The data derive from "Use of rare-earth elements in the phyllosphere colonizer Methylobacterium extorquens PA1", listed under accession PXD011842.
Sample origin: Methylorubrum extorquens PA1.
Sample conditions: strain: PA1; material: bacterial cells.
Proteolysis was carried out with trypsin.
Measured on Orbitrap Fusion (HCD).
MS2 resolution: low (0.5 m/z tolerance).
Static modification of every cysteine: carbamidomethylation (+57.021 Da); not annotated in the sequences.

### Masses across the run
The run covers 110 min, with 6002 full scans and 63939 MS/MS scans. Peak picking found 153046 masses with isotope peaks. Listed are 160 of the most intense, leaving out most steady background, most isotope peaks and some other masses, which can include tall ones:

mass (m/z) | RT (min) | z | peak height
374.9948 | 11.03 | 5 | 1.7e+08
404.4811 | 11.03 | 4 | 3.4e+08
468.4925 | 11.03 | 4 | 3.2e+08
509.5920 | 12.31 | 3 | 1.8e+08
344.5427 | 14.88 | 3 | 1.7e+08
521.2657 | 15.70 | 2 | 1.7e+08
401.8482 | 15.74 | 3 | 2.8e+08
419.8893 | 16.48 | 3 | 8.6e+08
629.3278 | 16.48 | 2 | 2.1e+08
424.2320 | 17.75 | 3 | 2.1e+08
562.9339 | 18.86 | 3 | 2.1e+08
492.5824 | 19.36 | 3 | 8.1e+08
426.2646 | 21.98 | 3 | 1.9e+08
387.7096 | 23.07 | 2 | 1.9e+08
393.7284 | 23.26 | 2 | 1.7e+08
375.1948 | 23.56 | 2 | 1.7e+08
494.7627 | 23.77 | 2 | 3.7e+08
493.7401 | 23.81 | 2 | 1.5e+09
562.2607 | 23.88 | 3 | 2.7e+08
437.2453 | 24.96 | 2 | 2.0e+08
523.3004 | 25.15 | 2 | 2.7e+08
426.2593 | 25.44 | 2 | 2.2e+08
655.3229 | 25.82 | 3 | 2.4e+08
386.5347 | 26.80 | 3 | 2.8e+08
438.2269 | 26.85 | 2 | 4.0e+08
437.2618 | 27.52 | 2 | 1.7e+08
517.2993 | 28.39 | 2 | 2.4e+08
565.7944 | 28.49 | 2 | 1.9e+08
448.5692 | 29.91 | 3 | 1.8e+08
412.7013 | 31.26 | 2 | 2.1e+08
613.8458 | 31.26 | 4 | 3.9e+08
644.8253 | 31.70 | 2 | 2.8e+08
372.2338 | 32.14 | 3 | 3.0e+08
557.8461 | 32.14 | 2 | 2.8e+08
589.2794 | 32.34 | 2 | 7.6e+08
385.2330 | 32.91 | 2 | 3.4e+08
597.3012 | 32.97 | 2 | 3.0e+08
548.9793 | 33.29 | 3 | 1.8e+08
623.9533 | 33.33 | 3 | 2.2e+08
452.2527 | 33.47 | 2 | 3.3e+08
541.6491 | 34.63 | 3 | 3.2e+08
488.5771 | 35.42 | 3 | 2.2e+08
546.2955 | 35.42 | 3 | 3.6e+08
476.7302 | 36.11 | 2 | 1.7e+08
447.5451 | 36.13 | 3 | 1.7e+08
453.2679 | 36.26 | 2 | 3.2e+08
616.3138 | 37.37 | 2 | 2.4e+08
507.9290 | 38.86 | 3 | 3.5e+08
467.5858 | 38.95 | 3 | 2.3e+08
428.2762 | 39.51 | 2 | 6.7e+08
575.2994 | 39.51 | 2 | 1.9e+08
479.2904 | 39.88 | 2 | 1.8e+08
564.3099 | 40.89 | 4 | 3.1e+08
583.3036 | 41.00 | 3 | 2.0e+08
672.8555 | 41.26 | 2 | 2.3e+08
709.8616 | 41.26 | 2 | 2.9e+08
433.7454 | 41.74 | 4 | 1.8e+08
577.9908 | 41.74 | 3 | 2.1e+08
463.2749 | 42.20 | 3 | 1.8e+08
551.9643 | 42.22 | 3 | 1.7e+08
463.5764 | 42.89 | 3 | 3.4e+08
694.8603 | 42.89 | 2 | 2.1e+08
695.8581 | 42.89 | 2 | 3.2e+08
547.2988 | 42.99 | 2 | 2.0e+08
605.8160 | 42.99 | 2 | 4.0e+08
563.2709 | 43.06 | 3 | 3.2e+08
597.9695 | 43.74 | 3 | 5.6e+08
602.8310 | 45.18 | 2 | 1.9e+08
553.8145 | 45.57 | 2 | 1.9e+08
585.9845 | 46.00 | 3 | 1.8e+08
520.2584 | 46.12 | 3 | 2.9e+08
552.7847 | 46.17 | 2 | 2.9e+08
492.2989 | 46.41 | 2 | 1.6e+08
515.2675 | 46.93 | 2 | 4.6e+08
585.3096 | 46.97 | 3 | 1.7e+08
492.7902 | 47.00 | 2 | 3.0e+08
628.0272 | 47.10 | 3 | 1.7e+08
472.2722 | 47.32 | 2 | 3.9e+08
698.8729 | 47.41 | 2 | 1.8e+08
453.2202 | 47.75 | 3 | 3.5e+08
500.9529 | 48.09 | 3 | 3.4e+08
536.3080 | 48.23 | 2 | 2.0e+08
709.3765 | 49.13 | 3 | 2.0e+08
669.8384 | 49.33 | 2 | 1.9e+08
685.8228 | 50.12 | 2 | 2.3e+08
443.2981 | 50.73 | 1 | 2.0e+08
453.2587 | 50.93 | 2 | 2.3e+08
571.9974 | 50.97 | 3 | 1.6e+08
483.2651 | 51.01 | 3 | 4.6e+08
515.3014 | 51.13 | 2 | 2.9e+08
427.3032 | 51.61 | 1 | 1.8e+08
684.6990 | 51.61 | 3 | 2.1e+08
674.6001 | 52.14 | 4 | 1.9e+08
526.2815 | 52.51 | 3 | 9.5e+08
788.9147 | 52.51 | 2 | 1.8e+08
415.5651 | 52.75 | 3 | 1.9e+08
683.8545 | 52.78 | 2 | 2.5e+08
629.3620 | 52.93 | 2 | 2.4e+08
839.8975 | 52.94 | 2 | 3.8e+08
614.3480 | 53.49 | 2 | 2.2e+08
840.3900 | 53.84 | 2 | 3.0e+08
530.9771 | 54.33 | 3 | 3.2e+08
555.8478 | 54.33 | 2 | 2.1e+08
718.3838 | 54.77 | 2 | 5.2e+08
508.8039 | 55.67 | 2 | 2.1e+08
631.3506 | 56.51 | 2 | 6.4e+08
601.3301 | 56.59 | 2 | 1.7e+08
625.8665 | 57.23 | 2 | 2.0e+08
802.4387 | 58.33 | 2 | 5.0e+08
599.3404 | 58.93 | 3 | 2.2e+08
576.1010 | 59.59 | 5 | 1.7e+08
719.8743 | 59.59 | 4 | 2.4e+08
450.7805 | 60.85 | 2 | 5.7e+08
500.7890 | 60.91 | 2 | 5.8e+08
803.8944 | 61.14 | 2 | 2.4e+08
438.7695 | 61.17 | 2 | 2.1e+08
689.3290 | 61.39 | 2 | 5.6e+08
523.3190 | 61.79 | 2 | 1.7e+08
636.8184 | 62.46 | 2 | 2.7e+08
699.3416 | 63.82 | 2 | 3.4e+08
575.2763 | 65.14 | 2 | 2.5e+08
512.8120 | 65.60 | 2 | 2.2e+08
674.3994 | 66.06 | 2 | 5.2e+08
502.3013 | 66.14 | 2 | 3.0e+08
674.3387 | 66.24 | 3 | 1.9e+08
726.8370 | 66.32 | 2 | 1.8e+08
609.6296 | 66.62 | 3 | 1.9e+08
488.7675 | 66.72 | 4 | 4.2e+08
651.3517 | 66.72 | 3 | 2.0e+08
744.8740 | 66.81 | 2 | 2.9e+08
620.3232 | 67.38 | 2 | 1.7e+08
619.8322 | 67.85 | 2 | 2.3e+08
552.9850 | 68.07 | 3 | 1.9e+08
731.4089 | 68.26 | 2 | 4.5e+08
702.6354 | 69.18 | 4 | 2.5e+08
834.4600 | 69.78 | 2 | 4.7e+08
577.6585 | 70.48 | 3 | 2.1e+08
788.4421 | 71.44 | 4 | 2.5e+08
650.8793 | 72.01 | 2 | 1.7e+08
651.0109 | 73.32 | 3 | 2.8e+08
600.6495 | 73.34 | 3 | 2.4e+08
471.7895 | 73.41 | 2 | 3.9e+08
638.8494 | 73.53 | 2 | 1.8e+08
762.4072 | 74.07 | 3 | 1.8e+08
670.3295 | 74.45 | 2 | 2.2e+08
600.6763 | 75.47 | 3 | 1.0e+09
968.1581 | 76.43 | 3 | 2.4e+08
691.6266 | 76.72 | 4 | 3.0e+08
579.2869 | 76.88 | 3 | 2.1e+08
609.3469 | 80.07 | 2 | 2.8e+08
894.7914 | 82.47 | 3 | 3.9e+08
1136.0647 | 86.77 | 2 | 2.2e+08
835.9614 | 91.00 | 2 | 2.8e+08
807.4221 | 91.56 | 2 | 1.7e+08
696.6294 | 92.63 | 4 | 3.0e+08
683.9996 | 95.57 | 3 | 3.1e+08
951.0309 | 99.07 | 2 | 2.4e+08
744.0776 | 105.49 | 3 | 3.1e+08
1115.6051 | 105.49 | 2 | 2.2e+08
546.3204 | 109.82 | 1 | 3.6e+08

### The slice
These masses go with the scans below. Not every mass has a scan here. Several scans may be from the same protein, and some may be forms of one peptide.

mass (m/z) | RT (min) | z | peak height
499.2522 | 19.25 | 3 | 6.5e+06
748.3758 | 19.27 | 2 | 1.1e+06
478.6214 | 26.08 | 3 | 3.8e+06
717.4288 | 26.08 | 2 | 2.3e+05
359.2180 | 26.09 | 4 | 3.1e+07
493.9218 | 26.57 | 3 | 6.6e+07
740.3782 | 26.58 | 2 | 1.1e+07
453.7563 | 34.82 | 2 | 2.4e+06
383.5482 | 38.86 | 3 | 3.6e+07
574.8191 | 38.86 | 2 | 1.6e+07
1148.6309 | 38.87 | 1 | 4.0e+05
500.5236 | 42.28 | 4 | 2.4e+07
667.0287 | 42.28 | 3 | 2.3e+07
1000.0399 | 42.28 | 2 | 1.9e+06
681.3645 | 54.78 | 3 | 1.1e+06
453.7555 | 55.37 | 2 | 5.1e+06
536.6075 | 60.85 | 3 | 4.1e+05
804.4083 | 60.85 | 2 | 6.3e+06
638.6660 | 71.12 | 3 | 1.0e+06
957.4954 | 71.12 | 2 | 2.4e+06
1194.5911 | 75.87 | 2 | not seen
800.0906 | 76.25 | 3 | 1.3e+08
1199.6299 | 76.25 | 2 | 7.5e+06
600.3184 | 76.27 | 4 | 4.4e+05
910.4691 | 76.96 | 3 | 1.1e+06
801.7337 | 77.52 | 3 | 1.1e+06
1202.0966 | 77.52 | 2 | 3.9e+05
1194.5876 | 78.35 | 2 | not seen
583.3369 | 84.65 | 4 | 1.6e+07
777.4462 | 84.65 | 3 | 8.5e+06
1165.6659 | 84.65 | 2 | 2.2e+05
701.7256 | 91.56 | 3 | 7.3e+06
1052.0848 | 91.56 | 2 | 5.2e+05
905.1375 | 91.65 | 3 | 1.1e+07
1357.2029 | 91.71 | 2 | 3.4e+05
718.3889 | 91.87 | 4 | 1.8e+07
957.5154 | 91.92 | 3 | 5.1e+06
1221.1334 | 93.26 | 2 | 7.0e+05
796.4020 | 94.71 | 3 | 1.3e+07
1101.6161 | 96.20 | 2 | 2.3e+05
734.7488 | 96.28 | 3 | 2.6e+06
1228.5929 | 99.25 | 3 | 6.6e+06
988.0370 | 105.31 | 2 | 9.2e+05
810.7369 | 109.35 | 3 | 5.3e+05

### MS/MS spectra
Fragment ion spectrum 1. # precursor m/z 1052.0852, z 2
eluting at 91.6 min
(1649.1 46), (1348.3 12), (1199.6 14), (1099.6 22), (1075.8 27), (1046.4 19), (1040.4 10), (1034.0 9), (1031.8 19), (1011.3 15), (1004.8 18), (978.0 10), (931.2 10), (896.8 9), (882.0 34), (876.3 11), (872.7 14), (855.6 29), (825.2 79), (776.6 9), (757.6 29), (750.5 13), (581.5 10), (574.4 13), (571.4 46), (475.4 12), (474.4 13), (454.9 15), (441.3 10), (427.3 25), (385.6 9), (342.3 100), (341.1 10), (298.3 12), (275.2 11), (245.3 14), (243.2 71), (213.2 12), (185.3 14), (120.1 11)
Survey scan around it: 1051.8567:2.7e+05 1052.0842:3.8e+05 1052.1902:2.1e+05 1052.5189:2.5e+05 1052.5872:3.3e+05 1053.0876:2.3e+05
Peaks accounted for: [(120.1, "immonium F"), (243.2, "b2"), (275.2, "y2"), (342.3, "b3"), (427.3, "a4"), (574.4, "y5"), (776.6, "y7 or y14^2"), (825.2, "y15^2"), (872.7, "y16-H2O^2 or y8-NH3"), (931.2, "y17^2"), (1004.8, "y9"), (1075.8, "y10"), (1099.6, "b10"), (1649.1, "y15")]
Best hit: LEVLPSFELADLSDVSIKK
Estimated probability: 0.99
Source protein: Trigger factor (tig, A9W5F4, Methylorubrum extorquens)

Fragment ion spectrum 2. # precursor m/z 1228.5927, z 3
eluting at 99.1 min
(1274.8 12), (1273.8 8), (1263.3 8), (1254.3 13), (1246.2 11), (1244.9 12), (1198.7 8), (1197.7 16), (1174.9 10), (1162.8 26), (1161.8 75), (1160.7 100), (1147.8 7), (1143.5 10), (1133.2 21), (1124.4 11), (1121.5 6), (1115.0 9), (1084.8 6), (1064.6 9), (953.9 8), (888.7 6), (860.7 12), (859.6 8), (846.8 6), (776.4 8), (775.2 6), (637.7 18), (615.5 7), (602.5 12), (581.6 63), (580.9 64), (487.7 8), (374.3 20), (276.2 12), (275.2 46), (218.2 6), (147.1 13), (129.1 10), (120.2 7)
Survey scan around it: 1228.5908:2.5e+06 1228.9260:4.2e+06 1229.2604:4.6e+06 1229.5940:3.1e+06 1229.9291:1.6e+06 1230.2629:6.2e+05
Peaks accounted for: [(120.2, "immonium F"), (129.1, "y1-H2O"), (147.1, "y1"), (218.2, "y2"), (275.2, "y3"), (374.3, "y4"), (580.9, "y11^2"), (615.5, "y6"), (637.7, "y12^2"), (859.6, "y8"), (1143.5, "y11-NH3"), (1160.7, "y11"), (1161.8, "y11 M+1"), (1273.8, "y12")]
Best hit: IDGTEFEGGKGEDVDLELGSNTFIPGFEDQLVGAK
Estimated probability: 0.90
Source protein: Trigger factor (tig, A9W5F4, Methylorubrum extorquens)

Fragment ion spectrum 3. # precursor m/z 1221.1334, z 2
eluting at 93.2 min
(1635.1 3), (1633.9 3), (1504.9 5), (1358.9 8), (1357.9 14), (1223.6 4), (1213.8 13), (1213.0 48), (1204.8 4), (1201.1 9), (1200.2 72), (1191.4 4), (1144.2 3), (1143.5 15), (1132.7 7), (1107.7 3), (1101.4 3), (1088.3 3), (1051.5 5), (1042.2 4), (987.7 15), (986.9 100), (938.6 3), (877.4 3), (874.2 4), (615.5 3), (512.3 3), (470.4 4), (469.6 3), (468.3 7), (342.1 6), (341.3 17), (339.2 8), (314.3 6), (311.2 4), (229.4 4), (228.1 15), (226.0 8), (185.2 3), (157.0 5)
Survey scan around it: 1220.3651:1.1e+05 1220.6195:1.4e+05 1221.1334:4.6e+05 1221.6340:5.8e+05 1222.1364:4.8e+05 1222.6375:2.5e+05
Peaks accounted for: [(228.1, "b2"), (341.3, "b3"), (470.4, "b4"), (874.2, "y14^2"), (986.9, "y16^2"), (1042.2, "y17-H2O^2"), (1107.7, "y18^2"), (1132.7, "y9"), (1143.5, "y19^2"), (1357.9, "y11"), (1358.9, "y11 M+1"), (1504.9, "y12"), (1633.9, "y13"), (1635.1, "y13 M+1")]
Best hit: (carb)-LALEPQIEFPKDEEQTIIER
Estimated probability: 0.40
Next best: another sequence or form - 0.60
Source protein: Trigger factor (tig, A9W5F4, Methylorubrum extorquens), if the peptide is right

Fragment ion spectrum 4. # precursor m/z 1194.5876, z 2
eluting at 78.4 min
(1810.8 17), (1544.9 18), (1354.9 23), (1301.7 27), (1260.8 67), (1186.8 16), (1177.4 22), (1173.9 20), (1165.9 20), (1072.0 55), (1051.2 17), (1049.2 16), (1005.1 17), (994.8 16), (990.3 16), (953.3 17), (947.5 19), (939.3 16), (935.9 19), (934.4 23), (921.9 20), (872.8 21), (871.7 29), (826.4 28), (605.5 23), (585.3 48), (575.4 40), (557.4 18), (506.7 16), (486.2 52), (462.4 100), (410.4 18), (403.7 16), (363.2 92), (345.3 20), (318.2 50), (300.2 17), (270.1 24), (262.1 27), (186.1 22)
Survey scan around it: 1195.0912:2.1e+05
Peaks accounted for: [(262.1, "y2"), (300.2, "b3-H2O"), (318.2, "b3"), (345.3, "y3-H2O"), (363.2, "y3"), (462.4, "y4"), (486.2, "b5-H2O"), (557.4, "y5-H2O"), (575.4, "y5"), (585.3, "b6-H2O"), (826.4, "b8-H2O"), (1260.8, "y11"), (1354.9, "b13-H2O"), (1544.9, "y14")]
Best hit: SVMADVLQNAVN(deam)EANQQIVTDK
Estimated probability: 0.40
Next best: SVMADVLQNAVNEAN(deam)QQIVTDK - 0.25; SVMADVLQNAVNEANQQ(deam)IVTDK - 0.15; SVMADVLQNAVNEANQ(deam)QIVTDK - 0.05; another sequence or form - 0.15
The fragments leave the site open.
Source protein: Trigger factor (tig, A9W5F4, Methylorubrum extorquens)

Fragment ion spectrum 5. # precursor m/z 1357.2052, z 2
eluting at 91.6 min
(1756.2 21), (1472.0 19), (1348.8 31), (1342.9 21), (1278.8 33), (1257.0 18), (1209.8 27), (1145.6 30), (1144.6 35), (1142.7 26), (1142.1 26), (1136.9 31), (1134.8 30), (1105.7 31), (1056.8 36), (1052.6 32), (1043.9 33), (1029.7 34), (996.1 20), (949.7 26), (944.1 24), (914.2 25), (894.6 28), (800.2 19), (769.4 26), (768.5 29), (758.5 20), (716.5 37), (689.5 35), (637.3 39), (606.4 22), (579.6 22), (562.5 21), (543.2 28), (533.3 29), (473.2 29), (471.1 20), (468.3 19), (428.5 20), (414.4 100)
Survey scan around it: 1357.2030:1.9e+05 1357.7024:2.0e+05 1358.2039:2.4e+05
Peaks accounted for: [(689.5, "y6"), (716.5, "b7"), (1029.7, "y9"), (1105.7, "y20^2"), (1342.9, "y12"), (1472.0, "y13"), (1756.2, "y16")]
Best hit: SVMADVLQNAVNEANQQIVTDKGLR
Estimated probability: 0.90
Source protein: Trigger factor (tig, A9W5F4, Methylorubrum extorquens)

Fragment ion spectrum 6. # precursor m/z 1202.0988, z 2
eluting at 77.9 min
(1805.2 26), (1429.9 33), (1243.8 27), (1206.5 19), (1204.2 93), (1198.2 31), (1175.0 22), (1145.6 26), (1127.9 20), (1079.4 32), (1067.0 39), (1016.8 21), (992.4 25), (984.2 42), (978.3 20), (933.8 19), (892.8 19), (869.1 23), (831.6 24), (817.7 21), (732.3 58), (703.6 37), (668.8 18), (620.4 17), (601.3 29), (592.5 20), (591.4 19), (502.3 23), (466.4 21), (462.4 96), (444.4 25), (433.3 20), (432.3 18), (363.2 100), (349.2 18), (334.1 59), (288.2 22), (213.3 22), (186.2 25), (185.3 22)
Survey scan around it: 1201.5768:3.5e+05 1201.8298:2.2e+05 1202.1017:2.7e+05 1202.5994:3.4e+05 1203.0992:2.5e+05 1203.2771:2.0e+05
Peaks accounted for: [(334.1, "b3"), (363.2, "y3"), (444.4, "y4-H2O"), (462.4, "y4"), (502.3, "b5-H2O"), (591.4, "a6"), (601.3, "b6-H2O"), (703.6, "y6"), (732.3, "b7"), (831.6, "y7"), (933.8, "y17-H2O^2"), (1016.8, "y9"), (1145.6, "y10"), (1429.9, "y13")]
Best hit: SVM(ox)ADVLQNAVNEANQQIVTDK
Estimated probability: 0.90
Source protein: Trigger factor (tig, A9W5F4, Methylorubrum extorquens)

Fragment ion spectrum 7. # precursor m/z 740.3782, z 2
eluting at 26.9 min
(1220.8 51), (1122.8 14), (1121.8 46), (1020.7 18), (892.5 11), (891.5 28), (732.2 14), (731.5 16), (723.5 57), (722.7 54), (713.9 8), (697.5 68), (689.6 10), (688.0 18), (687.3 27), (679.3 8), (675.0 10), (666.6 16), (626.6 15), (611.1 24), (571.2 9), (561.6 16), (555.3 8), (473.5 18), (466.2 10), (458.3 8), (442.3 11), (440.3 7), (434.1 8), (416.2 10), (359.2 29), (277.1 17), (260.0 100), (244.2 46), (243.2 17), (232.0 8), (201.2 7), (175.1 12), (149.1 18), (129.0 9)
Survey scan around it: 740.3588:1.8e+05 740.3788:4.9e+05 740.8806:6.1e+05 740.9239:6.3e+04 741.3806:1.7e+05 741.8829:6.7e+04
Peaks accounted for: [(175.1, "y1"), (232.0, "a2"), (243.2, "b2-NH3"), (260.0, "b2"), (359.2, "b3"), (416.2, "y3"), (442.3, "b4-H2O"), (473.5, "y4"), (561.6, "y10^2"), (571.2, "b5-H2O"), (611.1, "y11^2"), (675.0, "y12^2"), (689.6, "y6"), (731.5, "precursor-H2O^2"), (891.5, "y8"), (892.5, "y8 M+1"), (1020.7, "y9"), (1121.8, "y10"), (1122.8, "y10 M+1"), (1220.8, "y11")]
Best hit: MQVTETTSEGLKR
Estimated probability: 0.99
Source protein: Trigger factor (tig, A9W5F4, Methylorubrum extorquens)

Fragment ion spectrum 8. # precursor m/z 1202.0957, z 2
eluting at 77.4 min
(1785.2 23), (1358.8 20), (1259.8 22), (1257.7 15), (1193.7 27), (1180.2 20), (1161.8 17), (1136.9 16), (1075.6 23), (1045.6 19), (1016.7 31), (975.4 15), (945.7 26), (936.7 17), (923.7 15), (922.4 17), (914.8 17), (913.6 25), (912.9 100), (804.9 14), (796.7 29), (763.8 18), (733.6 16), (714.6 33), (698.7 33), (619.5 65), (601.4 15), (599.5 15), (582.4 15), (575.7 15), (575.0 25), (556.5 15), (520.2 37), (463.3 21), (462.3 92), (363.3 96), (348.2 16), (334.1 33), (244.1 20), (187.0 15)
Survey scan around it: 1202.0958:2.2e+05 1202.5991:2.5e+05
The same precursor as scan 6. Recurring here: scan 6's b3, y3, y4 and y9.
Peaks accounted for: [(187.0, "b2"), (244.1, "y2-H2O"), (334.1, "b3"), (363.3, "y3"), (462.3, "y4"), (463.3, "y4 M+1"), (520.2, "b5"), (575.7, "y5"), (601.4, "b6-H2O"), (619.5, "b6"), (714.6, "b7-H2O"), (763.8, "y14-H2O^2"), (945.7, "y8"), (1016.7, "y9"), (1045.6, "b10"), (1259.8, "y11"), (1358.8, "y12"), (1785.2, "y16")]
Best hit: SVM(ox)ADVLQNAVNEANQQIVTDK
Estimated probability: 0.99
Source protein: Trigger factor (tig, A9W5F4, Methylorubrum extorquens)

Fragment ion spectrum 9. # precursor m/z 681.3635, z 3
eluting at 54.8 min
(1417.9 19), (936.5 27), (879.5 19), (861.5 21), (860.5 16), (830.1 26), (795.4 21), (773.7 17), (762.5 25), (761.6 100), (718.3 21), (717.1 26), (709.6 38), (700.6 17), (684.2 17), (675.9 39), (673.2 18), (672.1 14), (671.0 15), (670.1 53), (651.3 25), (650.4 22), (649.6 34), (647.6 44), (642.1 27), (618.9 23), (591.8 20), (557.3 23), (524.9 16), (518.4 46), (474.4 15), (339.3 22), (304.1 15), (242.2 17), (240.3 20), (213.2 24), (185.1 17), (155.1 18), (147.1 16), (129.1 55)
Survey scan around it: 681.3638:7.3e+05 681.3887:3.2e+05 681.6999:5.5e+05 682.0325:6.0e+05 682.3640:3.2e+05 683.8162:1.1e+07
Peaks accounted for: -
Best hit: unidentified

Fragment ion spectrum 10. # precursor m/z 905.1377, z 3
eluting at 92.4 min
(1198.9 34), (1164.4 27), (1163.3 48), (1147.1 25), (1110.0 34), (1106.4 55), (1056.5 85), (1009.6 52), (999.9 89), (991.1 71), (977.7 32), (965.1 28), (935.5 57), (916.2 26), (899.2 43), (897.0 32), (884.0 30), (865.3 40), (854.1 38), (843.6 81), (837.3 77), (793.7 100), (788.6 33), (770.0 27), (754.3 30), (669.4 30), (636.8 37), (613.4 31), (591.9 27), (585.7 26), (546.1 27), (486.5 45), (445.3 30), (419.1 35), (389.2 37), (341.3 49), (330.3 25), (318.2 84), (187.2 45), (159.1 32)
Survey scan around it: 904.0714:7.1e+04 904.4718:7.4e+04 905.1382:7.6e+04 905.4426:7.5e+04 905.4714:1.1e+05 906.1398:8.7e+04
Peaks accounted for: [(159.1, "a2"), (187.2, "b2"), (318.2, "b3"), (389.2, "b4"), (770.0, "b15-H2O^2 or y21-H2O^3"), (788.6, "y7"), (793.7, "y14^2"), (899.2, "precursor-H2O^3"), (935.5, "y17^2"), (999.9, "y18^2"), (1056.5, "y19^2"), (1163.3, "y21^2"), (1198.9, "y22^2")]
Best hit: SVMADVLQNAVNEANQQIVTDKGLR
Estimated probability: 0.90
Source protein: Trigger factor (tig, A9W5F4, Methylorubrum extorquens)

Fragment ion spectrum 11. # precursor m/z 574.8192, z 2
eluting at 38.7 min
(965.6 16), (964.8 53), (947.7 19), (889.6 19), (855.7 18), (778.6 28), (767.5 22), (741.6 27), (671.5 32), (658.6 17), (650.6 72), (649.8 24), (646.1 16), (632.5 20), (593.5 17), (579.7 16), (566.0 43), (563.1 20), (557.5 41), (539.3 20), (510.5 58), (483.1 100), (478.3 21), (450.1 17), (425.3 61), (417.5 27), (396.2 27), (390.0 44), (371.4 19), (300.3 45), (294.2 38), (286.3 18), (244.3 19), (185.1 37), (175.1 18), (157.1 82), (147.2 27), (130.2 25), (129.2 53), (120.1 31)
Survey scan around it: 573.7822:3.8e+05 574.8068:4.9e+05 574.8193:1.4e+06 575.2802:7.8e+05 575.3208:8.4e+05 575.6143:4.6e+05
Peaks accounted for: [(120.1, "immonium F"), (129.2, "y1-H2O"), (147.2, "y1"), (157.1, "a2"), (185.1, "b2"), (294.2, "y2"), (300.3, "b3"), (371.4, "b4"), (390.0, "y7^2"), (425.3, "y8^2"), (478.3, "y4"), (483.1, "y9^2"), (539.3, "b6-NH3 or y10^2"), (566.0, "precursor-H2O^2"), (593.5, "y5"), (632.5, "y6-H2O"), (650.6, "y6"), (671.5, "b7"), (767.5, "b8-NH3"), (778.6, "y7"), (855.7, "b9"), (964.8, "y9"), (965.6, "y9 M+1")]
Best hit: ALDAKGDLAFK
Estimated probability: 0.99
Source protein: Trigger factor (tig, A9W5F4, Methylorubrum extorquens)

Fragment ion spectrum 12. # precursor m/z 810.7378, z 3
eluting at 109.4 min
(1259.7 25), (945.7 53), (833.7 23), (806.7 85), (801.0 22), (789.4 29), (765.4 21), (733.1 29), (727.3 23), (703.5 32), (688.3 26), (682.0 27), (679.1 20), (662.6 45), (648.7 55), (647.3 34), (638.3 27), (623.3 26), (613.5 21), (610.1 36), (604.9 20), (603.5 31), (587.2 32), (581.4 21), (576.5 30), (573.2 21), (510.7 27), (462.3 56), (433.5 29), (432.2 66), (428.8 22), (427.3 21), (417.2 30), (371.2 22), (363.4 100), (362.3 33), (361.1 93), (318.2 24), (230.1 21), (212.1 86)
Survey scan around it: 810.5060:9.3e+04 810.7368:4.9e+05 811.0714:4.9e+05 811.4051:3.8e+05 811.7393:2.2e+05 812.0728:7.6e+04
Peaks accounted for: [(212.1, "b2-H2O"), (230.1, "b2"), (361.1, "b3"), (362.3, "b3 M+1"), (363.4, "y3"), (432.2, "b4"), (462.3, "y4"), (703.5, "y6"), (945.7, "y8"), (1259.7, "y11")]
Best hit: (carb)-SVMADVLQNAVNEANQQIVTDK
Estimated probability: 0.40
Next best: another sequence or form - 0.60
Source protein: Trigger factor (tig, A9W5F4, Methylorubrum extorquens), if the peptide is right

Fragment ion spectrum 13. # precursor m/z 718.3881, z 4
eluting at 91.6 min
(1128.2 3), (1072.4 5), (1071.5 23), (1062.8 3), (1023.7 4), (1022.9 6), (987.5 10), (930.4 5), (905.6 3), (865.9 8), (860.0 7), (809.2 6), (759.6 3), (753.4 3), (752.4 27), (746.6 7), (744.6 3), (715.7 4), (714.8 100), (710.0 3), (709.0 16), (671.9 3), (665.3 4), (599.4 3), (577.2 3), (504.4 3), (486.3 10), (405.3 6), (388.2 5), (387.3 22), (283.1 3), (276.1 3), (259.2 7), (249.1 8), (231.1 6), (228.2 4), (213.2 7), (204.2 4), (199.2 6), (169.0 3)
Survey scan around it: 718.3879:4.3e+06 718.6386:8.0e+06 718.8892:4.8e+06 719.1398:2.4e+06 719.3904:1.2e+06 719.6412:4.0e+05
Peaks accounted for: [(204.2, "y2"), (249.1, "a2"), (259.2, "b2-H2O"), (387.3, "b3-H2O"), (405.3, "b3"), (486.3, "b4-H2O"), (504.4, "b4"), (599.4, "b5-H2O"), (714.8, "y19^3"), (744.6, "y13^2"), (752.4, "y20^3"), (759.6, "y7"), (865.9, "y15^2 or y23^3"), (1071.5, "y19^2")]
Best hit: EFQVLLPANELEDRLNTELSNIKGK
Estimated probability: 0.90
Source protein: Trigger factor (tig, A9W5F4, Methylorubrum extorquens)

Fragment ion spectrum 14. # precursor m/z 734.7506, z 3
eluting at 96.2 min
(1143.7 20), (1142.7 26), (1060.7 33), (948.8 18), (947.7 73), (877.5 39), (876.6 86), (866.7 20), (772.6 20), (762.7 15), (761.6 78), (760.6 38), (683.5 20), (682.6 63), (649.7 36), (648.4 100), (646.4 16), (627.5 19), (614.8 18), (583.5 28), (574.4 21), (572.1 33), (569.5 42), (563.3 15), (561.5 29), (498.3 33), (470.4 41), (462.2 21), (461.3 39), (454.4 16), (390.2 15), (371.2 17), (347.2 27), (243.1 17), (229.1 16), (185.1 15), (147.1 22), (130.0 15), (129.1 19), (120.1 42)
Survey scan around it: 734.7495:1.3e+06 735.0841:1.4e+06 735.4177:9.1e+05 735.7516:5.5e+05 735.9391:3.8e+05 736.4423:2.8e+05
Peaks accounted for: [(120.1, "immonium F"), (129.1, "y1-H2O"), (147.1, "y1"), (347.2, "y3"), (390.2, "b7^2"), (470.4, "b4"), (561.5, "y5"), (569.5, "b5"), (572.1, "b10^2"), (648.4, "y6"), (682.6, "b6"), (683.5, "b6 M+1"), (761.6, "y7"), (762.7, "y7 M+1"), (866.7, "b8"), (876.6, "y8"), (877.5, "y8 M+1"), (947.7, "y9"), (948.8, "y9 M+1"), (1060.7, "y10"), (1142.7, "b10"), (1143.7, "b10 M+1")]
Best hit: VKLEVLPSFELADLSDVSIK
Estimated probability: 0.99
Source protein: Trigger factor (tig, A9W5F4, Methylorubrum extorquens)

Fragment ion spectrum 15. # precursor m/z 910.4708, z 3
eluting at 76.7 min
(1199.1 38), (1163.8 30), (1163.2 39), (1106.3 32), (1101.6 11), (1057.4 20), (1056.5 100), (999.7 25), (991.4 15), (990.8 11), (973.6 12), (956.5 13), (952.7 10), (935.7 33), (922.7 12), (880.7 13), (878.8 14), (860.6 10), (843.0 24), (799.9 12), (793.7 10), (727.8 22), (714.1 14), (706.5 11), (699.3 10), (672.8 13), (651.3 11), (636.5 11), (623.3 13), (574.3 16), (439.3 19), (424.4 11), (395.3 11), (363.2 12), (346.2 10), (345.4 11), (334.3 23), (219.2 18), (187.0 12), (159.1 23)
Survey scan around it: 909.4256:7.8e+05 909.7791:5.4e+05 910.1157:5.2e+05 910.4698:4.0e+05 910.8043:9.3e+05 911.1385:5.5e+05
Compared with scan 10, this peptide measures about 16.00 Da heavier. Recurring here: scan 10's b2, y14^2, y17^2, y18^2, y19^2, y21^2 and y22^2. Moved by the same mass: that scan's b3 to 334.3.
Peaks accounted for: [(159.1, "a2"), (187.0, "b2"), (334.3, "b3"), (345.4, "y3 or y6^2"), (636.5, "y11^2"), (793.7, "y14^2"), (843.0, "y15^2"), (860.6, "b8"), (878.8, "y16^2"), (935.7, "y17^2"), (956.5, "b9-H2O"), (990.8, "y18-H2O^2"), (999.7, "y18^2"), (1056.5, "y19^2"), (1163.2, "y21^2"), (1199.1, "y22^2")]
Best hit: SVM(ox)ADVLQNAVNEANQQIVTDKGLR
Estimated probability: 0.90
Source protein: Trigger factor (tig, A9W5F4, Methylorubrum extorquens)

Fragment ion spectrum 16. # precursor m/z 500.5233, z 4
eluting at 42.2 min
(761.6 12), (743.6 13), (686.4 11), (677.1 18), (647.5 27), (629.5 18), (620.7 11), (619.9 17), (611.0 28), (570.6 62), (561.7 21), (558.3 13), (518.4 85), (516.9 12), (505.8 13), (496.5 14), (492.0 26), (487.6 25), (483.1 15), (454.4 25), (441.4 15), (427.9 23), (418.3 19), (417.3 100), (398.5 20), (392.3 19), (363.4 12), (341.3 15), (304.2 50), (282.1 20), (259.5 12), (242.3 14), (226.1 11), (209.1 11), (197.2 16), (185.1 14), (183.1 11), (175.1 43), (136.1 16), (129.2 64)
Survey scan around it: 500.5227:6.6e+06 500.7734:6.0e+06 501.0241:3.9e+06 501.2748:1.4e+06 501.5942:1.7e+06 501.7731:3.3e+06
Peaks accounted for: [(175.1, "y1"), (242.3, "b2"), (304.2, "y2"), (341.3, "b3"), (417.3, "y3"), (418.3, "y3 M+1"), (441.4, "b8^2"), (454.4, "b4"), (505.8, "b9^2"), (518.4, "y4"), (570.6, "b10^2"), (611.0, "b11-H2O^2"), (619.9, "b11^2"), (647.5, "y5"), (677.1, "b12^2")]
Best hit: KLVLKPSDEEVNETLER
Estimated probability: 0.99
Source protein: Trigger factor (tig, A9W5F4, Methylorubrum extorquens)

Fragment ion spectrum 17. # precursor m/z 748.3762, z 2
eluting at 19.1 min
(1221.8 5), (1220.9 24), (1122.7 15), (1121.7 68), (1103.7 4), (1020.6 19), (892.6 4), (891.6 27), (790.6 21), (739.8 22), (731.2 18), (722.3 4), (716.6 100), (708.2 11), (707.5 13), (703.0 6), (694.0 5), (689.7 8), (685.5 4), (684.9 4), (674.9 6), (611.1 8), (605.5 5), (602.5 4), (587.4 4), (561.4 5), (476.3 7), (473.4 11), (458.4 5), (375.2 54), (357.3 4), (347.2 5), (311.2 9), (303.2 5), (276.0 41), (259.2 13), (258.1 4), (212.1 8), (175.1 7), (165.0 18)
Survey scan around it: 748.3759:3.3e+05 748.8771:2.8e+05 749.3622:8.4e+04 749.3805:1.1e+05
Against scan 7, this peptide measures about 16.00 Da heavier. Shared peaks include scan 7's y4, y8, y9, y10, y10^2, y11, y11^2 and y12^2. Shifted by that mass: scan 7's b2 to 276.0, b3 to 375.2.
Peaks accounted for: [(175.1, "y1"), (258.1, "b2-H2O"), (259.2, "b2-NH3"), (276.0, "b2"), (347.2, "a3"), (357.3, "b3-H2O"), (375.2, "b3"), (458.4, "b4-H2O"), (473.4, "y4"), (476.3, "b4"), (561.4, "y10^2"), (587.4, "b5-H2O"), (602.5, "y5"), (605.5, "b5"), (611.1, "y11^2"), (674.9, "y12^2"), (739.8, "precursor-H2O^2"), (790.6, "y7"), (891.6, "y8"), (892.6, "y8 M+1"), (1020.6, "y9"), (1103.7, "y10-H2O"), (1121.7, "y10"), (1122.7, "y10 M+1"), (1220.9, "y11"), (1221.8, "y11 M+1")]
Best hit: M(ox)QVTETTSEGLKR
Estimated probability: 0.99
Source protein: Trigger factor (tig, A9W5F4, Methylorubrum extorquens)

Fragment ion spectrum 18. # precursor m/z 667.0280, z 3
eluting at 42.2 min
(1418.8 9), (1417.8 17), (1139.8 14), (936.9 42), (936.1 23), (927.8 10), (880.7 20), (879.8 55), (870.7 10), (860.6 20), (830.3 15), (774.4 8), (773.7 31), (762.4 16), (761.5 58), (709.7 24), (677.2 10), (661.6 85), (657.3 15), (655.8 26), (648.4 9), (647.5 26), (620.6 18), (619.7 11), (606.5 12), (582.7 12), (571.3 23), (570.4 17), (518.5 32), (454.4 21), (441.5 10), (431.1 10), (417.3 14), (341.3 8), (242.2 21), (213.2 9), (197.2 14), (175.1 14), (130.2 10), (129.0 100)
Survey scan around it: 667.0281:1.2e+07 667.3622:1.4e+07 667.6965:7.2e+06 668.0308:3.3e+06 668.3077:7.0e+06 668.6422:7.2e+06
Same neutral mass as scan 16, at another charge and at about the same time. Recurring here: scan 16's b4, b8^2, b10^2, b12^2, y1, y3, y4 and y5.
Peaks accounted for: [(175.1, "y1"), (242.2, "b2"), (341.3, "b3"), (417.3, "y3"), (431.1, "y7^2"), (441.5, "b8^2"), (454.4, "b4"), (518.5, "y4"), (570.4, "b10^2"), (582.7, "b5"), (647.5, "y5"), (648.4, "y5 M+1"), (677.2, "b12^2"), (709.7, "y12^2"), (761.5, "y6"), (762.4, "y6 M+1"), (773.7, "y13^2"), (830.3, "y14^2"), (860.6, "y7"), (870.7, "y15-H2O^2"), (879.8, "y15^2"), (936.1, "y16^2"), (1139.8, "b10"), (1417.8, "y12"), (1418.8, "y12 M+1")]
Best hit: KLVLKPSDEEVNETLER
Estimated probability: 0.99
Source protein: Trigger factor (tig, A9W5F4, Methylorubrum extorquens)

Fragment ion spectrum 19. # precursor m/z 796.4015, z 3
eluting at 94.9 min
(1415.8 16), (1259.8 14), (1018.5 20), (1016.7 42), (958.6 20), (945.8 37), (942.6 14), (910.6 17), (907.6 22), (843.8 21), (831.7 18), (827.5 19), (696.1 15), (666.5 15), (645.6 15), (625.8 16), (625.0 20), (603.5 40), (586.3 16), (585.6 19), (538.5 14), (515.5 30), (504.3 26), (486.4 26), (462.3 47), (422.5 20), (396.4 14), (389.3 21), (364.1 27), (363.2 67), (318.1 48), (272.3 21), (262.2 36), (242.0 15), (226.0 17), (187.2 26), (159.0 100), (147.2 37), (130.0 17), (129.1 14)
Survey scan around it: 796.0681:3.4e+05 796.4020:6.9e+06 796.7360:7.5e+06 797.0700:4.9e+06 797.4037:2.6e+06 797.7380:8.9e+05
Against scan 8, the neutral mass is about 15.99 Da lighter. Shared peaks include that scan's b2, y3, y4, y8, y9 and y11. Moved by the same mass: scan 8's b3 to 318.1, b5 to 504.3, b6 to 603.5.
Peaks accounted for: [(129.1, "y1-H2O"), (147.2, "y1"), (159.0, "a2"), (187.2, "b2"), (262.2, "y2"), (318.1, "b3"), (363.2, "y3"), (389.3, "b4"), (462.3, "y4"), (486.4, "b5-H2O"), (504.3, "b5"), (515.5, "b10^2"), (603.5, "b6"), (827.5, "b8-NH3 or y15-H2O^2"), (831.7, "y7"), (942.6, "y17^2"), (945.8, "y8"), (958.6, "b9"), (1016.7, "y9"), (1259.8, "y11")]
Best hit: SVMADVLQNAVNEANQQIVTDK
Estimated probability: 0.99
Source protein: Trigger factor (tig, A9W5F4, Methylorubrum extorquens)

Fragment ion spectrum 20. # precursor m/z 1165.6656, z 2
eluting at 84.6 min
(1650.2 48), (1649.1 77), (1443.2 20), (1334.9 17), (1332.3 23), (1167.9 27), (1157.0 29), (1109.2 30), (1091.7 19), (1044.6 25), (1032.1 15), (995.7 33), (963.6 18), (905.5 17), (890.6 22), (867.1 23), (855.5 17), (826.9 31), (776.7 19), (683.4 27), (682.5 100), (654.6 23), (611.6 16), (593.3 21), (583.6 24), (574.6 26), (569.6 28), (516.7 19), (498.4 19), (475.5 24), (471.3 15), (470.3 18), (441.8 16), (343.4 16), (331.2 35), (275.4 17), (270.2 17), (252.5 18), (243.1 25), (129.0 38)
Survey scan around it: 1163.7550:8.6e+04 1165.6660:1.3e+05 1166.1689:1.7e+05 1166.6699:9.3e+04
Against scan 14, this peptide measures about 128.09 Da heavier. Recurring here: that scan's b4, b5 and b6. Shifted by that mass: that scan's y1 to 275.4 (y2 here), y3 to 475.5 (y4 here), y6 to 776.7 (y7 here).
Peaks accounted for: [(275.4, "y2"), (470.3, "b4"), (475.5, "y4"), (569.6, "b5"), (574.6, "y5"), (654.6, "a6"), (682.5, "b6"), (683.4, "b6 M+1"), (776.7, "y7"), (995.7, "y18^2 or b9-H2O"), (1157.0, "precursor-H2O^2"), (1649.1, "y15"), (1650.2, "y15 M+1")]
Best hit: VKLEVLPSFELADLSDVSIKK
Estimated probability: 0.90
Source protein: Trigger factor (tig, A9W5F4, Methylorubrum extorquens)

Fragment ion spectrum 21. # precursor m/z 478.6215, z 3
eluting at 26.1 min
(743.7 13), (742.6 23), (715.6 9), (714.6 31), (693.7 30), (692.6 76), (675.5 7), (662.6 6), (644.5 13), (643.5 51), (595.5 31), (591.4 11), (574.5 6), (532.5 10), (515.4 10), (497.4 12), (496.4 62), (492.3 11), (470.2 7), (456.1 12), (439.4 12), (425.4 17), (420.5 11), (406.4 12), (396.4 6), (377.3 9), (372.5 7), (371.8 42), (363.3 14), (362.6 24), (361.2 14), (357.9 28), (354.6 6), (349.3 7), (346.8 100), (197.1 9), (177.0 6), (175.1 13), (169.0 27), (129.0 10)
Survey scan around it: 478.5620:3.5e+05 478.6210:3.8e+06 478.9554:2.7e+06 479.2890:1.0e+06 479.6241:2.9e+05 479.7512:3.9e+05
Peaks accounted for: [(175.1, "y1"), (346.8, "y6^2"), (361.2, "b3"), (371.8, "b7^2"), (396.4, "y7^2"), (420.5, "b8^2"), (425.4, "y3"), (470.2, "b9^2"), (496.4, "y4"), (497.4, "y4 M+1"), (515.4, "b5"), (595.5, "y5"), (643.5, "b6"), (644.5, "b6 M+1"), (675.5, "y6-NH3"), (692.6, "y6"), (693.7, "y6 M+1"), (742.6, "b7"), (743.7, "b7 M+1")]
Best hit: GFRPGKVPVAHLR
Estimated probability: 0.99
Source protein: Trigger factor (tig, A9W5F4, Methylorubrum extorquens)

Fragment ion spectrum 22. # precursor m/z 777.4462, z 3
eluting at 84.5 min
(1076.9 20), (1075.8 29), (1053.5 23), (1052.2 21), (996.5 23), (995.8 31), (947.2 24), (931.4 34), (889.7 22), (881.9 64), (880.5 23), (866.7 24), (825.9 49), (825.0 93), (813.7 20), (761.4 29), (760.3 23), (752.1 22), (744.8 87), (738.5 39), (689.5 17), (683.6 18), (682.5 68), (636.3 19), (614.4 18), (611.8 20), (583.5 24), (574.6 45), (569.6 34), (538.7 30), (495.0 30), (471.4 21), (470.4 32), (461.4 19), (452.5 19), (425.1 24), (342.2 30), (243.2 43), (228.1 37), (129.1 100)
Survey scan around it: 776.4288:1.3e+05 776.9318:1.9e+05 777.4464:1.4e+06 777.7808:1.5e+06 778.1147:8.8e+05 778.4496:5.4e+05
Same neutral mass as scan 20, in a different charge state and at about the same time. Shared peaks include that scan's b4, b5, b6 and y5.
Peaks accounted for: [(228.1, "b2"), (452.5, "b4-H2O"), (470.4, "b4"), (538.7, "y10^2"), (569.6, "b5"), (574.6, "y5"), (682.5, "b6"), (683.6, "b6 M+1"), (689.5, "y6"), (744.8, "y20^3"), (825.0, "y15^2"), (866.7, "b8"), (881.9, "y16^2"), (889.7, "y8"), (931.4, "y17^2"), (995.8, "y18^2"), (1052.2, "y19^2"), (1075.8, "y10"), (1076.9, "y10 M+1")]
Best hit: VKLEVLPSFELADLSDVSIKK
Estimated probability: 0.99
Source protein: Trigger factor (tig, A9W5F4, Methylorubrum extorquens)

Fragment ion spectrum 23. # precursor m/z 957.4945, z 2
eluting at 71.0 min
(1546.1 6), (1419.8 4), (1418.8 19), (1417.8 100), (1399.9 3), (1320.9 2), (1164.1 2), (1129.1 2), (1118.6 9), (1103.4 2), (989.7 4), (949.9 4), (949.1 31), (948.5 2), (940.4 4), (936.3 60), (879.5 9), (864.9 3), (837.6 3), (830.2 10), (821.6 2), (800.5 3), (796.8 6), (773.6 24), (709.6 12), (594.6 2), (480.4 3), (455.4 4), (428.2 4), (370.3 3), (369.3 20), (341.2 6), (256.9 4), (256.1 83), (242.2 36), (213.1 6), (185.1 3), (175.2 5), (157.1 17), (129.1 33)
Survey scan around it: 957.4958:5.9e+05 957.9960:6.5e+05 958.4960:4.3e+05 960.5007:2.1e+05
Compared with scan 18, this peptide measures about 85.09 Da lighter. Shared peaks include scan 18's y1, y12, y12^2, y13^2, y14^2 and y15^2. Shifted by that mass: scan 18's b2 to 157.1 (b1 here), b3 to 256.1 (b2 here), b4 to 369.3 (b3 here).
Peaks accounted for: [(129.1, "a1"), (157.1, "b1"), (175.2, "y1"), (256.1, "b2"), (341.2, "a3"), (369.3, "b3"), (370.3, "b3 M+1"), (480.4, "b4-NH3"), (594.6, "b5"), (709.6, "y12^2"), (773.6, "y13^2"), (830.2, "y14^2"), (879.5, "y15^2"), (948.5, "precursor-H2O^2"), (989.7, "y8"), (1118.6, "y9"), (1320.9, "y11"), (1399.9, "y12-H2O"), (1417.8, "y12"), (1418.8, "y12 M+1"), (1546.1, "y13")]
Best hit: (carb)-LVLKPSDEEVNETLER
Estimated probability: 0.90
Source protein: Trigger factor (tig, A9W5F4, Methylorubrum extorquens)

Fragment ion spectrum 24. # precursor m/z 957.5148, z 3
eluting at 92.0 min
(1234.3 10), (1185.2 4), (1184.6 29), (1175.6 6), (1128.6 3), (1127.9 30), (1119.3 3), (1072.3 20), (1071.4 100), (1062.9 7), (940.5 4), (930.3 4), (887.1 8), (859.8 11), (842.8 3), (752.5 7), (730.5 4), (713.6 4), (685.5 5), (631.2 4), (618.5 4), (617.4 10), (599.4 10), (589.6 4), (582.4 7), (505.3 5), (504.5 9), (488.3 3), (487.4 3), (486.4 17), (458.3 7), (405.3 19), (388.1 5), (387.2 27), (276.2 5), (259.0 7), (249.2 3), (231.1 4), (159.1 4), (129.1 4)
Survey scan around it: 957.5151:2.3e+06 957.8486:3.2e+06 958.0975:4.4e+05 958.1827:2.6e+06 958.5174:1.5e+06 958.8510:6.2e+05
The same neutral mass as scan 13, in a different charge state and at about the same time. The peaks in common include that scan's b3, b4, y19^2 and y20^3.
Peaks accounted for: [(249.2, "a2"), (387.2, "b3-H2O"), (388.1, "b3-H2O M+1"), (405.3, "b3"), (486.4, "b4-H2O"), (504.5, "b4"), (599.4, "b5-H2O"), (617.4, "b5"), (618.5, "b5 M+1"), (713.6, "b6-NH3"), (730.5, "b6"), (752.5, "y20^3"), (859.8, "y23-H2O^3"), (930.3, "y16^2"), (1071.4, "y19^2"), (1127.9, "y20^2"), (1184.6, "y21^2")]
Best hit: EFQVLLPANELEDRLNTELSNIKGK
Estimated probability: 0.60
Next best: another sequence or form - 0.40
Source protein: Trigger factor (tig, A9W5F4, Methylorubrum extorquens), if the peptide is right

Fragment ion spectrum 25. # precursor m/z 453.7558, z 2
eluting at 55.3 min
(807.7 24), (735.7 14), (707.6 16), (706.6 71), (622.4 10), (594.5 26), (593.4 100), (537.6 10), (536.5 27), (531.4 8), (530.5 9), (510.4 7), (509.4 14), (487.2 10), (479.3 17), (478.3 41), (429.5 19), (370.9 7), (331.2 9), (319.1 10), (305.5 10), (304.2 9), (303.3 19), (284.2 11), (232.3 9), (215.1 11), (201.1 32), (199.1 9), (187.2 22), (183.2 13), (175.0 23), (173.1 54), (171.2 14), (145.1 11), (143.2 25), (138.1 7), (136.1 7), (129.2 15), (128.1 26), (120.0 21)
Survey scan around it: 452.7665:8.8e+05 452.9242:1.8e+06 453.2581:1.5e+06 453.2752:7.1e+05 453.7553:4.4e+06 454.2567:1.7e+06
Peaks accounted for: [(120.0, "immonium F"), (173.1, "a2"), (175.0, "y1"), (183.2, "b2-H2O"), (201.1, "b2"), (215.1, "y2-NH3"), (232.3, "y2"), (331.2, "y3"), (429.5, "b4"), (478.3, "y4"), (479.3, "y4 M+1"), (593.4, "y5"), (594.5, "y5 M+1"), (706.6, "y6"), (707.6, "y6 M+1"), (807.7, "y7")]
Best hit: VTIDFVGR
Estimated probability: 0.99
Source protein: Trigger factor (tig, A9W5F4, Methylorubrum extorquens)

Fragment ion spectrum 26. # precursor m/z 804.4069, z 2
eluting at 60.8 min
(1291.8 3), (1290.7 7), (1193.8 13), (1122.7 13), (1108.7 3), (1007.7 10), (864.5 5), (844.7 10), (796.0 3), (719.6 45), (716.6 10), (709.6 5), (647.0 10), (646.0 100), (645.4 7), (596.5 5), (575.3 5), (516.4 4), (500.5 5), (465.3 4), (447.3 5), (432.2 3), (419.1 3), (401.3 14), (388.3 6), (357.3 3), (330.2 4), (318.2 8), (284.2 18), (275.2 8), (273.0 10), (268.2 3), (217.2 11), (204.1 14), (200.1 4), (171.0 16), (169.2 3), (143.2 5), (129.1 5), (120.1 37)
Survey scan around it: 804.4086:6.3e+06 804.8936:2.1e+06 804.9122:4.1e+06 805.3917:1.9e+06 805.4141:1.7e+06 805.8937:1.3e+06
Peaks accounted for: [(120.1, "immonium F"), (129.1, "y1-H2O"), (143.2, "a2"), (171.0, "b2"), (204.1, "y2"), (275.2, "y3"), (318.2, "b3"), (388.3, "y4"), (516.4, "y5"), (645.4, "y6"), (646.0, "y12^2"), (716.6, "y7"), (719.6, "y13^2"), (844.7, "y8"), (864.5, "a8"), (1007.7, "y9"), (1122.7, "y10"), (1193.8, "y11"), (1290.7, "y12"), (1291.8, "y12 M+1")]
Best hit: VAFPADYQAEQLAGK
Estimated probability: 0.99
Source protein: Trigger factor (tig, A9W5F4, Methylorubrum extorquens)

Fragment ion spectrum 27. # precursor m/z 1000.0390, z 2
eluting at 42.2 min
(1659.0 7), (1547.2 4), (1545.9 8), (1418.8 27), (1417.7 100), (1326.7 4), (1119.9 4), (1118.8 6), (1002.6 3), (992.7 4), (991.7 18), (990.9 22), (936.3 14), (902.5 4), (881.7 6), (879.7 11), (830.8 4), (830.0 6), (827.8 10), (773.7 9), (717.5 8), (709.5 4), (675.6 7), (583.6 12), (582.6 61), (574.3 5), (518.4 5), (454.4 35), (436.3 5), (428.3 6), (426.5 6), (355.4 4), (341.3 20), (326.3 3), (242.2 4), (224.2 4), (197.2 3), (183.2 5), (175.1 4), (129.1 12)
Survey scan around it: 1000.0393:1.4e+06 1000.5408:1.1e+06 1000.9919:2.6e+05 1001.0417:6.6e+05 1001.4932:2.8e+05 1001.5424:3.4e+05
The same neutral mass as scan 16, at another charge and at about the same time. Recurring here: scan 16's b2, b3, b4, y1 and y4.
Peaks accounted for: [(175.1, "y1"), (224.2, "b2-H2O"), (242.2, "b2"), (341.3, "b3"), (426.5, "a4"), (436.3, "b4-H2O"), (454.4, "b4"), (518.4, "y4"), (582.6, "b5"), (583.6, "b5 M+1"), (709.5, "y12^2"), (773.7, "y13^2"), (830.0, "y14^2"), (879.7, "y15^2"), (881.7, "b8"), (936.3, "y16^2"), (990.9, "precursor-H2O^2"), (1118.8, "y9"), (1119.9, "y9 M+1"), (1417.7, "y12"), (1418.8, "y12 M+1"), (1545.9, "y13"), (1659.0, "y14")]
Best hit: KLVLKPSDEEVNETLER
Estimated probability: 0.99
Source protein: Trigger factor (tig, A9W5F4, Methylorubrum extorquens)

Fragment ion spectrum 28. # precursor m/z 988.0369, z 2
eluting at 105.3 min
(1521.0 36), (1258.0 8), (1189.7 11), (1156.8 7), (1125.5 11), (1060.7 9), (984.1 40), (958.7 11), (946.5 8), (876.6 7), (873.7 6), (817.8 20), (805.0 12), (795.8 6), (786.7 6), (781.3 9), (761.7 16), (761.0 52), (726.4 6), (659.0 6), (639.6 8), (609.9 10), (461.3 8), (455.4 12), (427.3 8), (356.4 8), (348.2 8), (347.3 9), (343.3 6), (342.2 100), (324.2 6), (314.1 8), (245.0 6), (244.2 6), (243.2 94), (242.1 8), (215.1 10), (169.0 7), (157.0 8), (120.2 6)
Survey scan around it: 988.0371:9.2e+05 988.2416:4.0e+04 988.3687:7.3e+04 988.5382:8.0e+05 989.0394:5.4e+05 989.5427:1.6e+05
Against scan 1, the neutral mass is about 128.10 Da lighter. Shared peaks include that scan's b2 and b3. Shifted by that mass, divided by the ion's charge: scan 1's y9 to 876.6 (y8 here), y15 to 1521.0 (y14 here), y15^2 to 761.0 (y14^2 here).
Peaks accounted for: [(120.2, "immonium F"), (215.1, "a2"), (242.1, "y2-H2O"), (243.2, "b2"), (314.1, "a3"), (324.2, "b3-H2O"), (342.2, "b3"), (347.3, "y3"), (427.3, "a4"), (455.4, "b4"), (639.6, "b6"), (761.0, "y14^2"), (786.7, "b7"), (817.8, "y15^2"), (876.6, "y8"), (1060.7, "y10"), (1189.7, "y11"), (1521.0, "y14")]
Best hit: LEVLPSFELADLSDVSIK
Estimated probability: 0.99
Source protein: Trigger factor (tig, A9W5F4, Methylorubrum extorquens)

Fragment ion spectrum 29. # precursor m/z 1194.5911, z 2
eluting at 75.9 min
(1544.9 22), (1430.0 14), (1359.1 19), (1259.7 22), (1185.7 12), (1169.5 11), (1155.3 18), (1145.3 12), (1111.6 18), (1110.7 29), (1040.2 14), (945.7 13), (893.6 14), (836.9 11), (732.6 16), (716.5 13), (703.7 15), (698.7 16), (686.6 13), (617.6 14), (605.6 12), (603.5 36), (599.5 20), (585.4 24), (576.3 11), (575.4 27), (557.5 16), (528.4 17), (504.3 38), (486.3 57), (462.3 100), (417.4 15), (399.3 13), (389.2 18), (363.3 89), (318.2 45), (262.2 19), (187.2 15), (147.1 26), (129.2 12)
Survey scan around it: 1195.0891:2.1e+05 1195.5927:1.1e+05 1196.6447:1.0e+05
Relative to scan 19, this peptide measures about 0.98 Da heavier. Recurring here: that scan's b5, b6, y1, y2, y3, y4, y8 and y11.
Peaks accounted for: [(129.2, "y1-H2O"), (147.1, "y1"), (187.2, "b2"), (262.2, "y2"), (318.2, "b3"), (363.3, "y3"), (389.2, "b4"), (462.3, "y4"), (486.3, "b5-H2O"), (504.3, "b5"), (575.4, "y5"), (576.3, "y5 M+1"), (585.4, "b6-H2O"), (603.5, "b6"), (716.5, "b7"), (836.9, "y15^2"), (893.6, "y16^2"), (945.7, "y8"), (1185.7, "precursor-H2O^2"), (1259.7, "y11"), (1544.9, "y14")]
Best hit: SVMADVLQN(deam)AVNEANQQIVTDK
Estimated probability: 0.95
Source protein: Trigger factor (tig, A9W5F4, Methylorubrum extorquens)

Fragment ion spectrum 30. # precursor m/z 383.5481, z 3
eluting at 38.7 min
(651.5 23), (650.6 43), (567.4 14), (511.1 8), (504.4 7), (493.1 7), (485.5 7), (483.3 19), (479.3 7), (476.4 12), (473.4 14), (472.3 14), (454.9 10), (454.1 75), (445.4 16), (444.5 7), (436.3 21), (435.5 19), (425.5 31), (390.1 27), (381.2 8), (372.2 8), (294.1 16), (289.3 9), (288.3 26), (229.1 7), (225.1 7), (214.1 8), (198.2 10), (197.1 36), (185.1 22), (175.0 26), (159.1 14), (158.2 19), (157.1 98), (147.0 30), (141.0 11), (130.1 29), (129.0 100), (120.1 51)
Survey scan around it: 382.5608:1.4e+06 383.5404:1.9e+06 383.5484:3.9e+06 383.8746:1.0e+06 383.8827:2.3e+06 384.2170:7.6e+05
The same neutral mass as scan 11, in a different charge state and at about the same time. The peaks in common include that scan's b2, y1, y2, y6, y7^2 and y8^2.
Peaks accounted for: [(120.1, "immonium F"), (129.0, "y1-H2O"), (147.0, "y1"), (157.1, "a2"), (185.1, "b2"), (288.3, "y5-H2O^2"), (294.1, "y2"), (390.1, "y7^2"), (425.5, "y8^2"), (650.6, "y6"), (651.5, "y6 M+1")]
Best hit: ALDAKGDLAFK
Estimated probability: 0.98
Source protein: Trigger factor (tig, A9W5F4, Methylorubrum extorquens)

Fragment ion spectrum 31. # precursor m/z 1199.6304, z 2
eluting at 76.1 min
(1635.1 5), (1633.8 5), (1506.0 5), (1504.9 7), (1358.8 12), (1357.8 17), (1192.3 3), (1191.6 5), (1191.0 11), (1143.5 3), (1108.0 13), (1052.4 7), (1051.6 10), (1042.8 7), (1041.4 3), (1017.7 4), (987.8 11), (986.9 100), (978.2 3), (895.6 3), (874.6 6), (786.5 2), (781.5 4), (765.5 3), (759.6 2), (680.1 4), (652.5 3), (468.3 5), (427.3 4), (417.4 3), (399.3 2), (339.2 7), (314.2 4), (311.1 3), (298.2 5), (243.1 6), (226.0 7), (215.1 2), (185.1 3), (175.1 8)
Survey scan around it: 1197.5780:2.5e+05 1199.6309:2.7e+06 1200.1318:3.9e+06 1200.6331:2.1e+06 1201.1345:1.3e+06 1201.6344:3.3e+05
Peaks accounted for: [(175.1, "y1"), (185.1, "b2"), (298.2, "b3"), (417.4, "y3"), (427.3, "b4"), (652.5, "b6"), (759.6, "y6"), (765.5, "b7"), (986.9, "y16^2"), (1017.7, "y8"), (1041.4, "b9"), (1108.0, "y18^2"), (1191.0, "precursor-H2O^2"), (1357.8, "y11"), (1358.8, "y11 M+1"), (1504.9, "y12"), (1506.0, "y12 M+1"), (1633.8, "y13")]
Best hit: LALEPQIEFPKDEEQTIIER
Estimated probability: 0.99
Source protein: Trigger factor (tig, A9W5F4, Methylorubrum extorquens)

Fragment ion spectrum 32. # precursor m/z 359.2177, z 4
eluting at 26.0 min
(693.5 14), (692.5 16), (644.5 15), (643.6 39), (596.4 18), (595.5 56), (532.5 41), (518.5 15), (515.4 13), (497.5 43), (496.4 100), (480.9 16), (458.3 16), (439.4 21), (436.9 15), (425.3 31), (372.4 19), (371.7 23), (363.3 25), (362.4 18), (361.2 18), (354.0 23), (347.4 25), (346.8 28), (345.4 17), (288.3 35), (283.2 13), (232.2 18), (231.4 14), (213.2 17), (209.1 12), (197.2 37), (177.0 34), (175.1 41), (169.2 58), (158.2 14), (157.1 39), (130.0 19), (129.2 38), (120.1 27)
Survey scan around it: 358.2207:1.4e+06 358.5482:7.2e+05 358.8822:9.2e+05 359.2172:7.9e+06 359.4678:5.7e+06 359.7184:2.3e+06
The same neutral mass as scan 21, in a different charge state and at about the same time. Shared peaks include scan 21's b6, b7^2, y1, y3, y4, y5, y6 and y6^2.
Peaks accounted for: [(120.1, "immonium F"), (157.1, "y1-H2O"), (175.1, "y1"), (177.0, "a2"), (213.2, "y3^2"), (288.3, "y2"), (346.8, "y6^2"), (361.2, "b3"), (371.7, "b7^2"), (425.3, "y3"), (458.3, "b4"), (496.4, "y4"), (497.5, "y4 M+1"), (515.4, "b5"), (595.5, "y5"), (596.4, "y5 M+1"), (643.6, "b6"), (644.5, "b6 M+1"), (692.5, "y6")]
Best hit: GFRPGKVPVAHLR
Estimated probability: 0.99
Source protein: Trigger factor (tig, A9W5F4, Methylorubrum extorquens)

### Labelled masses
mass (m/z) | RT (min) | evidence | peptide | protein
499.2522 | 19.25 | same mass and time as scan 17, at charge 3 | M(ox)QVTETTSEGLKR | tig
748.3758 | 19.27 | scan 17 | M(ox)QVTETTSEGLKR | tig
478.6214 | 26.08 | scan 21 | GFRPGKVPVAHLR | tig
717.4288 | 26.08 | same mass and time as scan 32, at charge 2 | GFRPGKVPVAHLR | tig
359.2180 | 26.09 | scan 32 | GFRPGKVPVAHLR | tig
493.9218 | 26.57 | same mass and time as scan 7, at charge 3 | MQVTETTSEGLKR | tig
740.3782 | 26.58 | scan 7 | MQVTETTSEGLKR | tig
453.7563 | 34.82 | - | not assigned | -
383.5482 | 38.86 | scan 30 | ALDAKGDLAFK | tig
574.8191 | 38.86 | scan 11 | ALDAKGDLAFK | tig
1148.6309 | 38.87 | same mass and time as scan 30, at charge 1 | ALDAKGDLAFK | tig
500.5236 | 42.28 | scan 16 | KLVLKPSDEEVNETLER | tig
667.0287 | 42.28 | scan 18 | KLVLKPSDEEVNETLER | tig
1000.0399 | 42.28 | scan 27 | KLVLKPSDEEVNETLER | tig
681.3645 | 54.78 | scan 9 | not assigned | -
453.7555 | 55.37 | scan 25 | VTIDFVGR | tig
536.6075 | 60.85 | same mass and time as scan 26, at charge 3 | VAFPADYQAEQLAGK | tig
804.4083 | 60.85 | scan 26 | VAFPADYQAEQLAGK | tig
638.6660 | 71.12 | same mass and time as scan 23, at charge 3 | (carb)-LVLKPSDEEVNETLER | tig
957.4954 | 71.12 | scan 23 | (carb)-LVLKPSDEEVNETLER | tig
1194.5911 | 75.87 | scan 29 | SVMADVLQN(deam)AVNEANQQIVTDK | tig
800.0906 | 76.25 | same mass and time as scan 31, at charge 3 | LALEPQIEFPKDEEQTIIER | tig
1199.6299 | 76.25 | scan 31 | LALEPQIEFPKDEEQTIIER | tig
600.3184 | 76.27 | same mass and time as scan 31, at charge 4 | LALEPQIEFPKDEEQTIIER | tig
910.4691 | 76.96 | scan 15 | SVM(ox)ADVLQNAVNEANQQIVTDKGLR | tig
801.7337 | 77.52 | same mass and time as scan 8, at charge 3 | SVM(ox)ADVLQNAVNEANQQIVTDK | tig
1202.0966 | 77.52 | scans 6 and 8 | SVM(ox)ADVLQNAVNEANQQIVTDK | tig
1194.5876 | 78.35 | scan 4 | SVMADVLQNAVN(deam)EANQQIVTDK (site uncertain) | tig
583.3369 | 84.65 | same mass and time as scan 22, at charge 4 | VKLEVLPSFELADLSDVSIKK | tig
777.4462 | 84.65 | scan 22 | VKLEVLPSFELADLSDVSIKK | tig
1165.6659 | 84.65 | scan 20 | VKLEVLPSFELADLSDVSIKK | tig
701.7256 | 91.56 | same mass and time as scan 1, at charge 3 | LEVLPSFELADLSDVSIKK | tig
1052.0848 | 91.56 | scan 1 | LEVLPSFELADLSDVSIKK | tig
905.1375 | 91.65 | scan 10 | SVMADVLQNAVNEANQQIVTDKGLR | tig
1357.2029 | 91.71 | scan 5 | SVMADVLQNAVNEANQQIVTDKGLR | tig
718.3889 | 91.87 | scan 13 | EFQVLLPANELEDRLNTELSNIKGK | tig
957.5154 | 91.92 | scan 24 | EFQVLLPANELEDRLNTELSNIKGK (uncertain) | tig, if the peptide is right
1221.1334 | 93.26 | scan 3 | (carb)-LALEPQIEFPKDEEQTIIER (only a guess) | tig, if the peptide is right
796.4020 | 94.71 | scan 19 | SVMADVLQNAVNEANQQIVTDK | tig
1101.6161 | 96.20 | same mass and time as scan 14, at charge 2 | VKLEVLPSFELADLSDVSIK | tig
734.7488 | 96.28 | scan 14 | VKLEVLPSFELADLSDVSIK | tig
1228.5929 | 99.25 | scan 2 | IDGTEFEGGKGEDVDLELGSNTFIPGFEDQLVGAK | tig
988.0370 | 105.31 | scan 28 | LEVLPSFELADLSDVSIK | tig
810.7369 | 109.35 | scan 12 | (carb)-SVMADVLQNAVNEANQQIVTDK (only a guess) | tig, if the peptide is right

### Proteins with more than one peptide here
- Scans 1, 2, 4, 5, 6, 7, 8, 10, 11, 13, 14, 15, 16, 17, 18, 19, 20, 21, 22, 23, 25, 26, 27, 28, 29, 30, 31 and 32: 16 peptides of Trigger factor (tig, A9W5F4, Methylorubrum extorquens). These scans cover residues 1-38, 43-55, 61-153, 176-218 and 227-241 of its 478 residues. Scans 3, 12 and 24 may belong here too.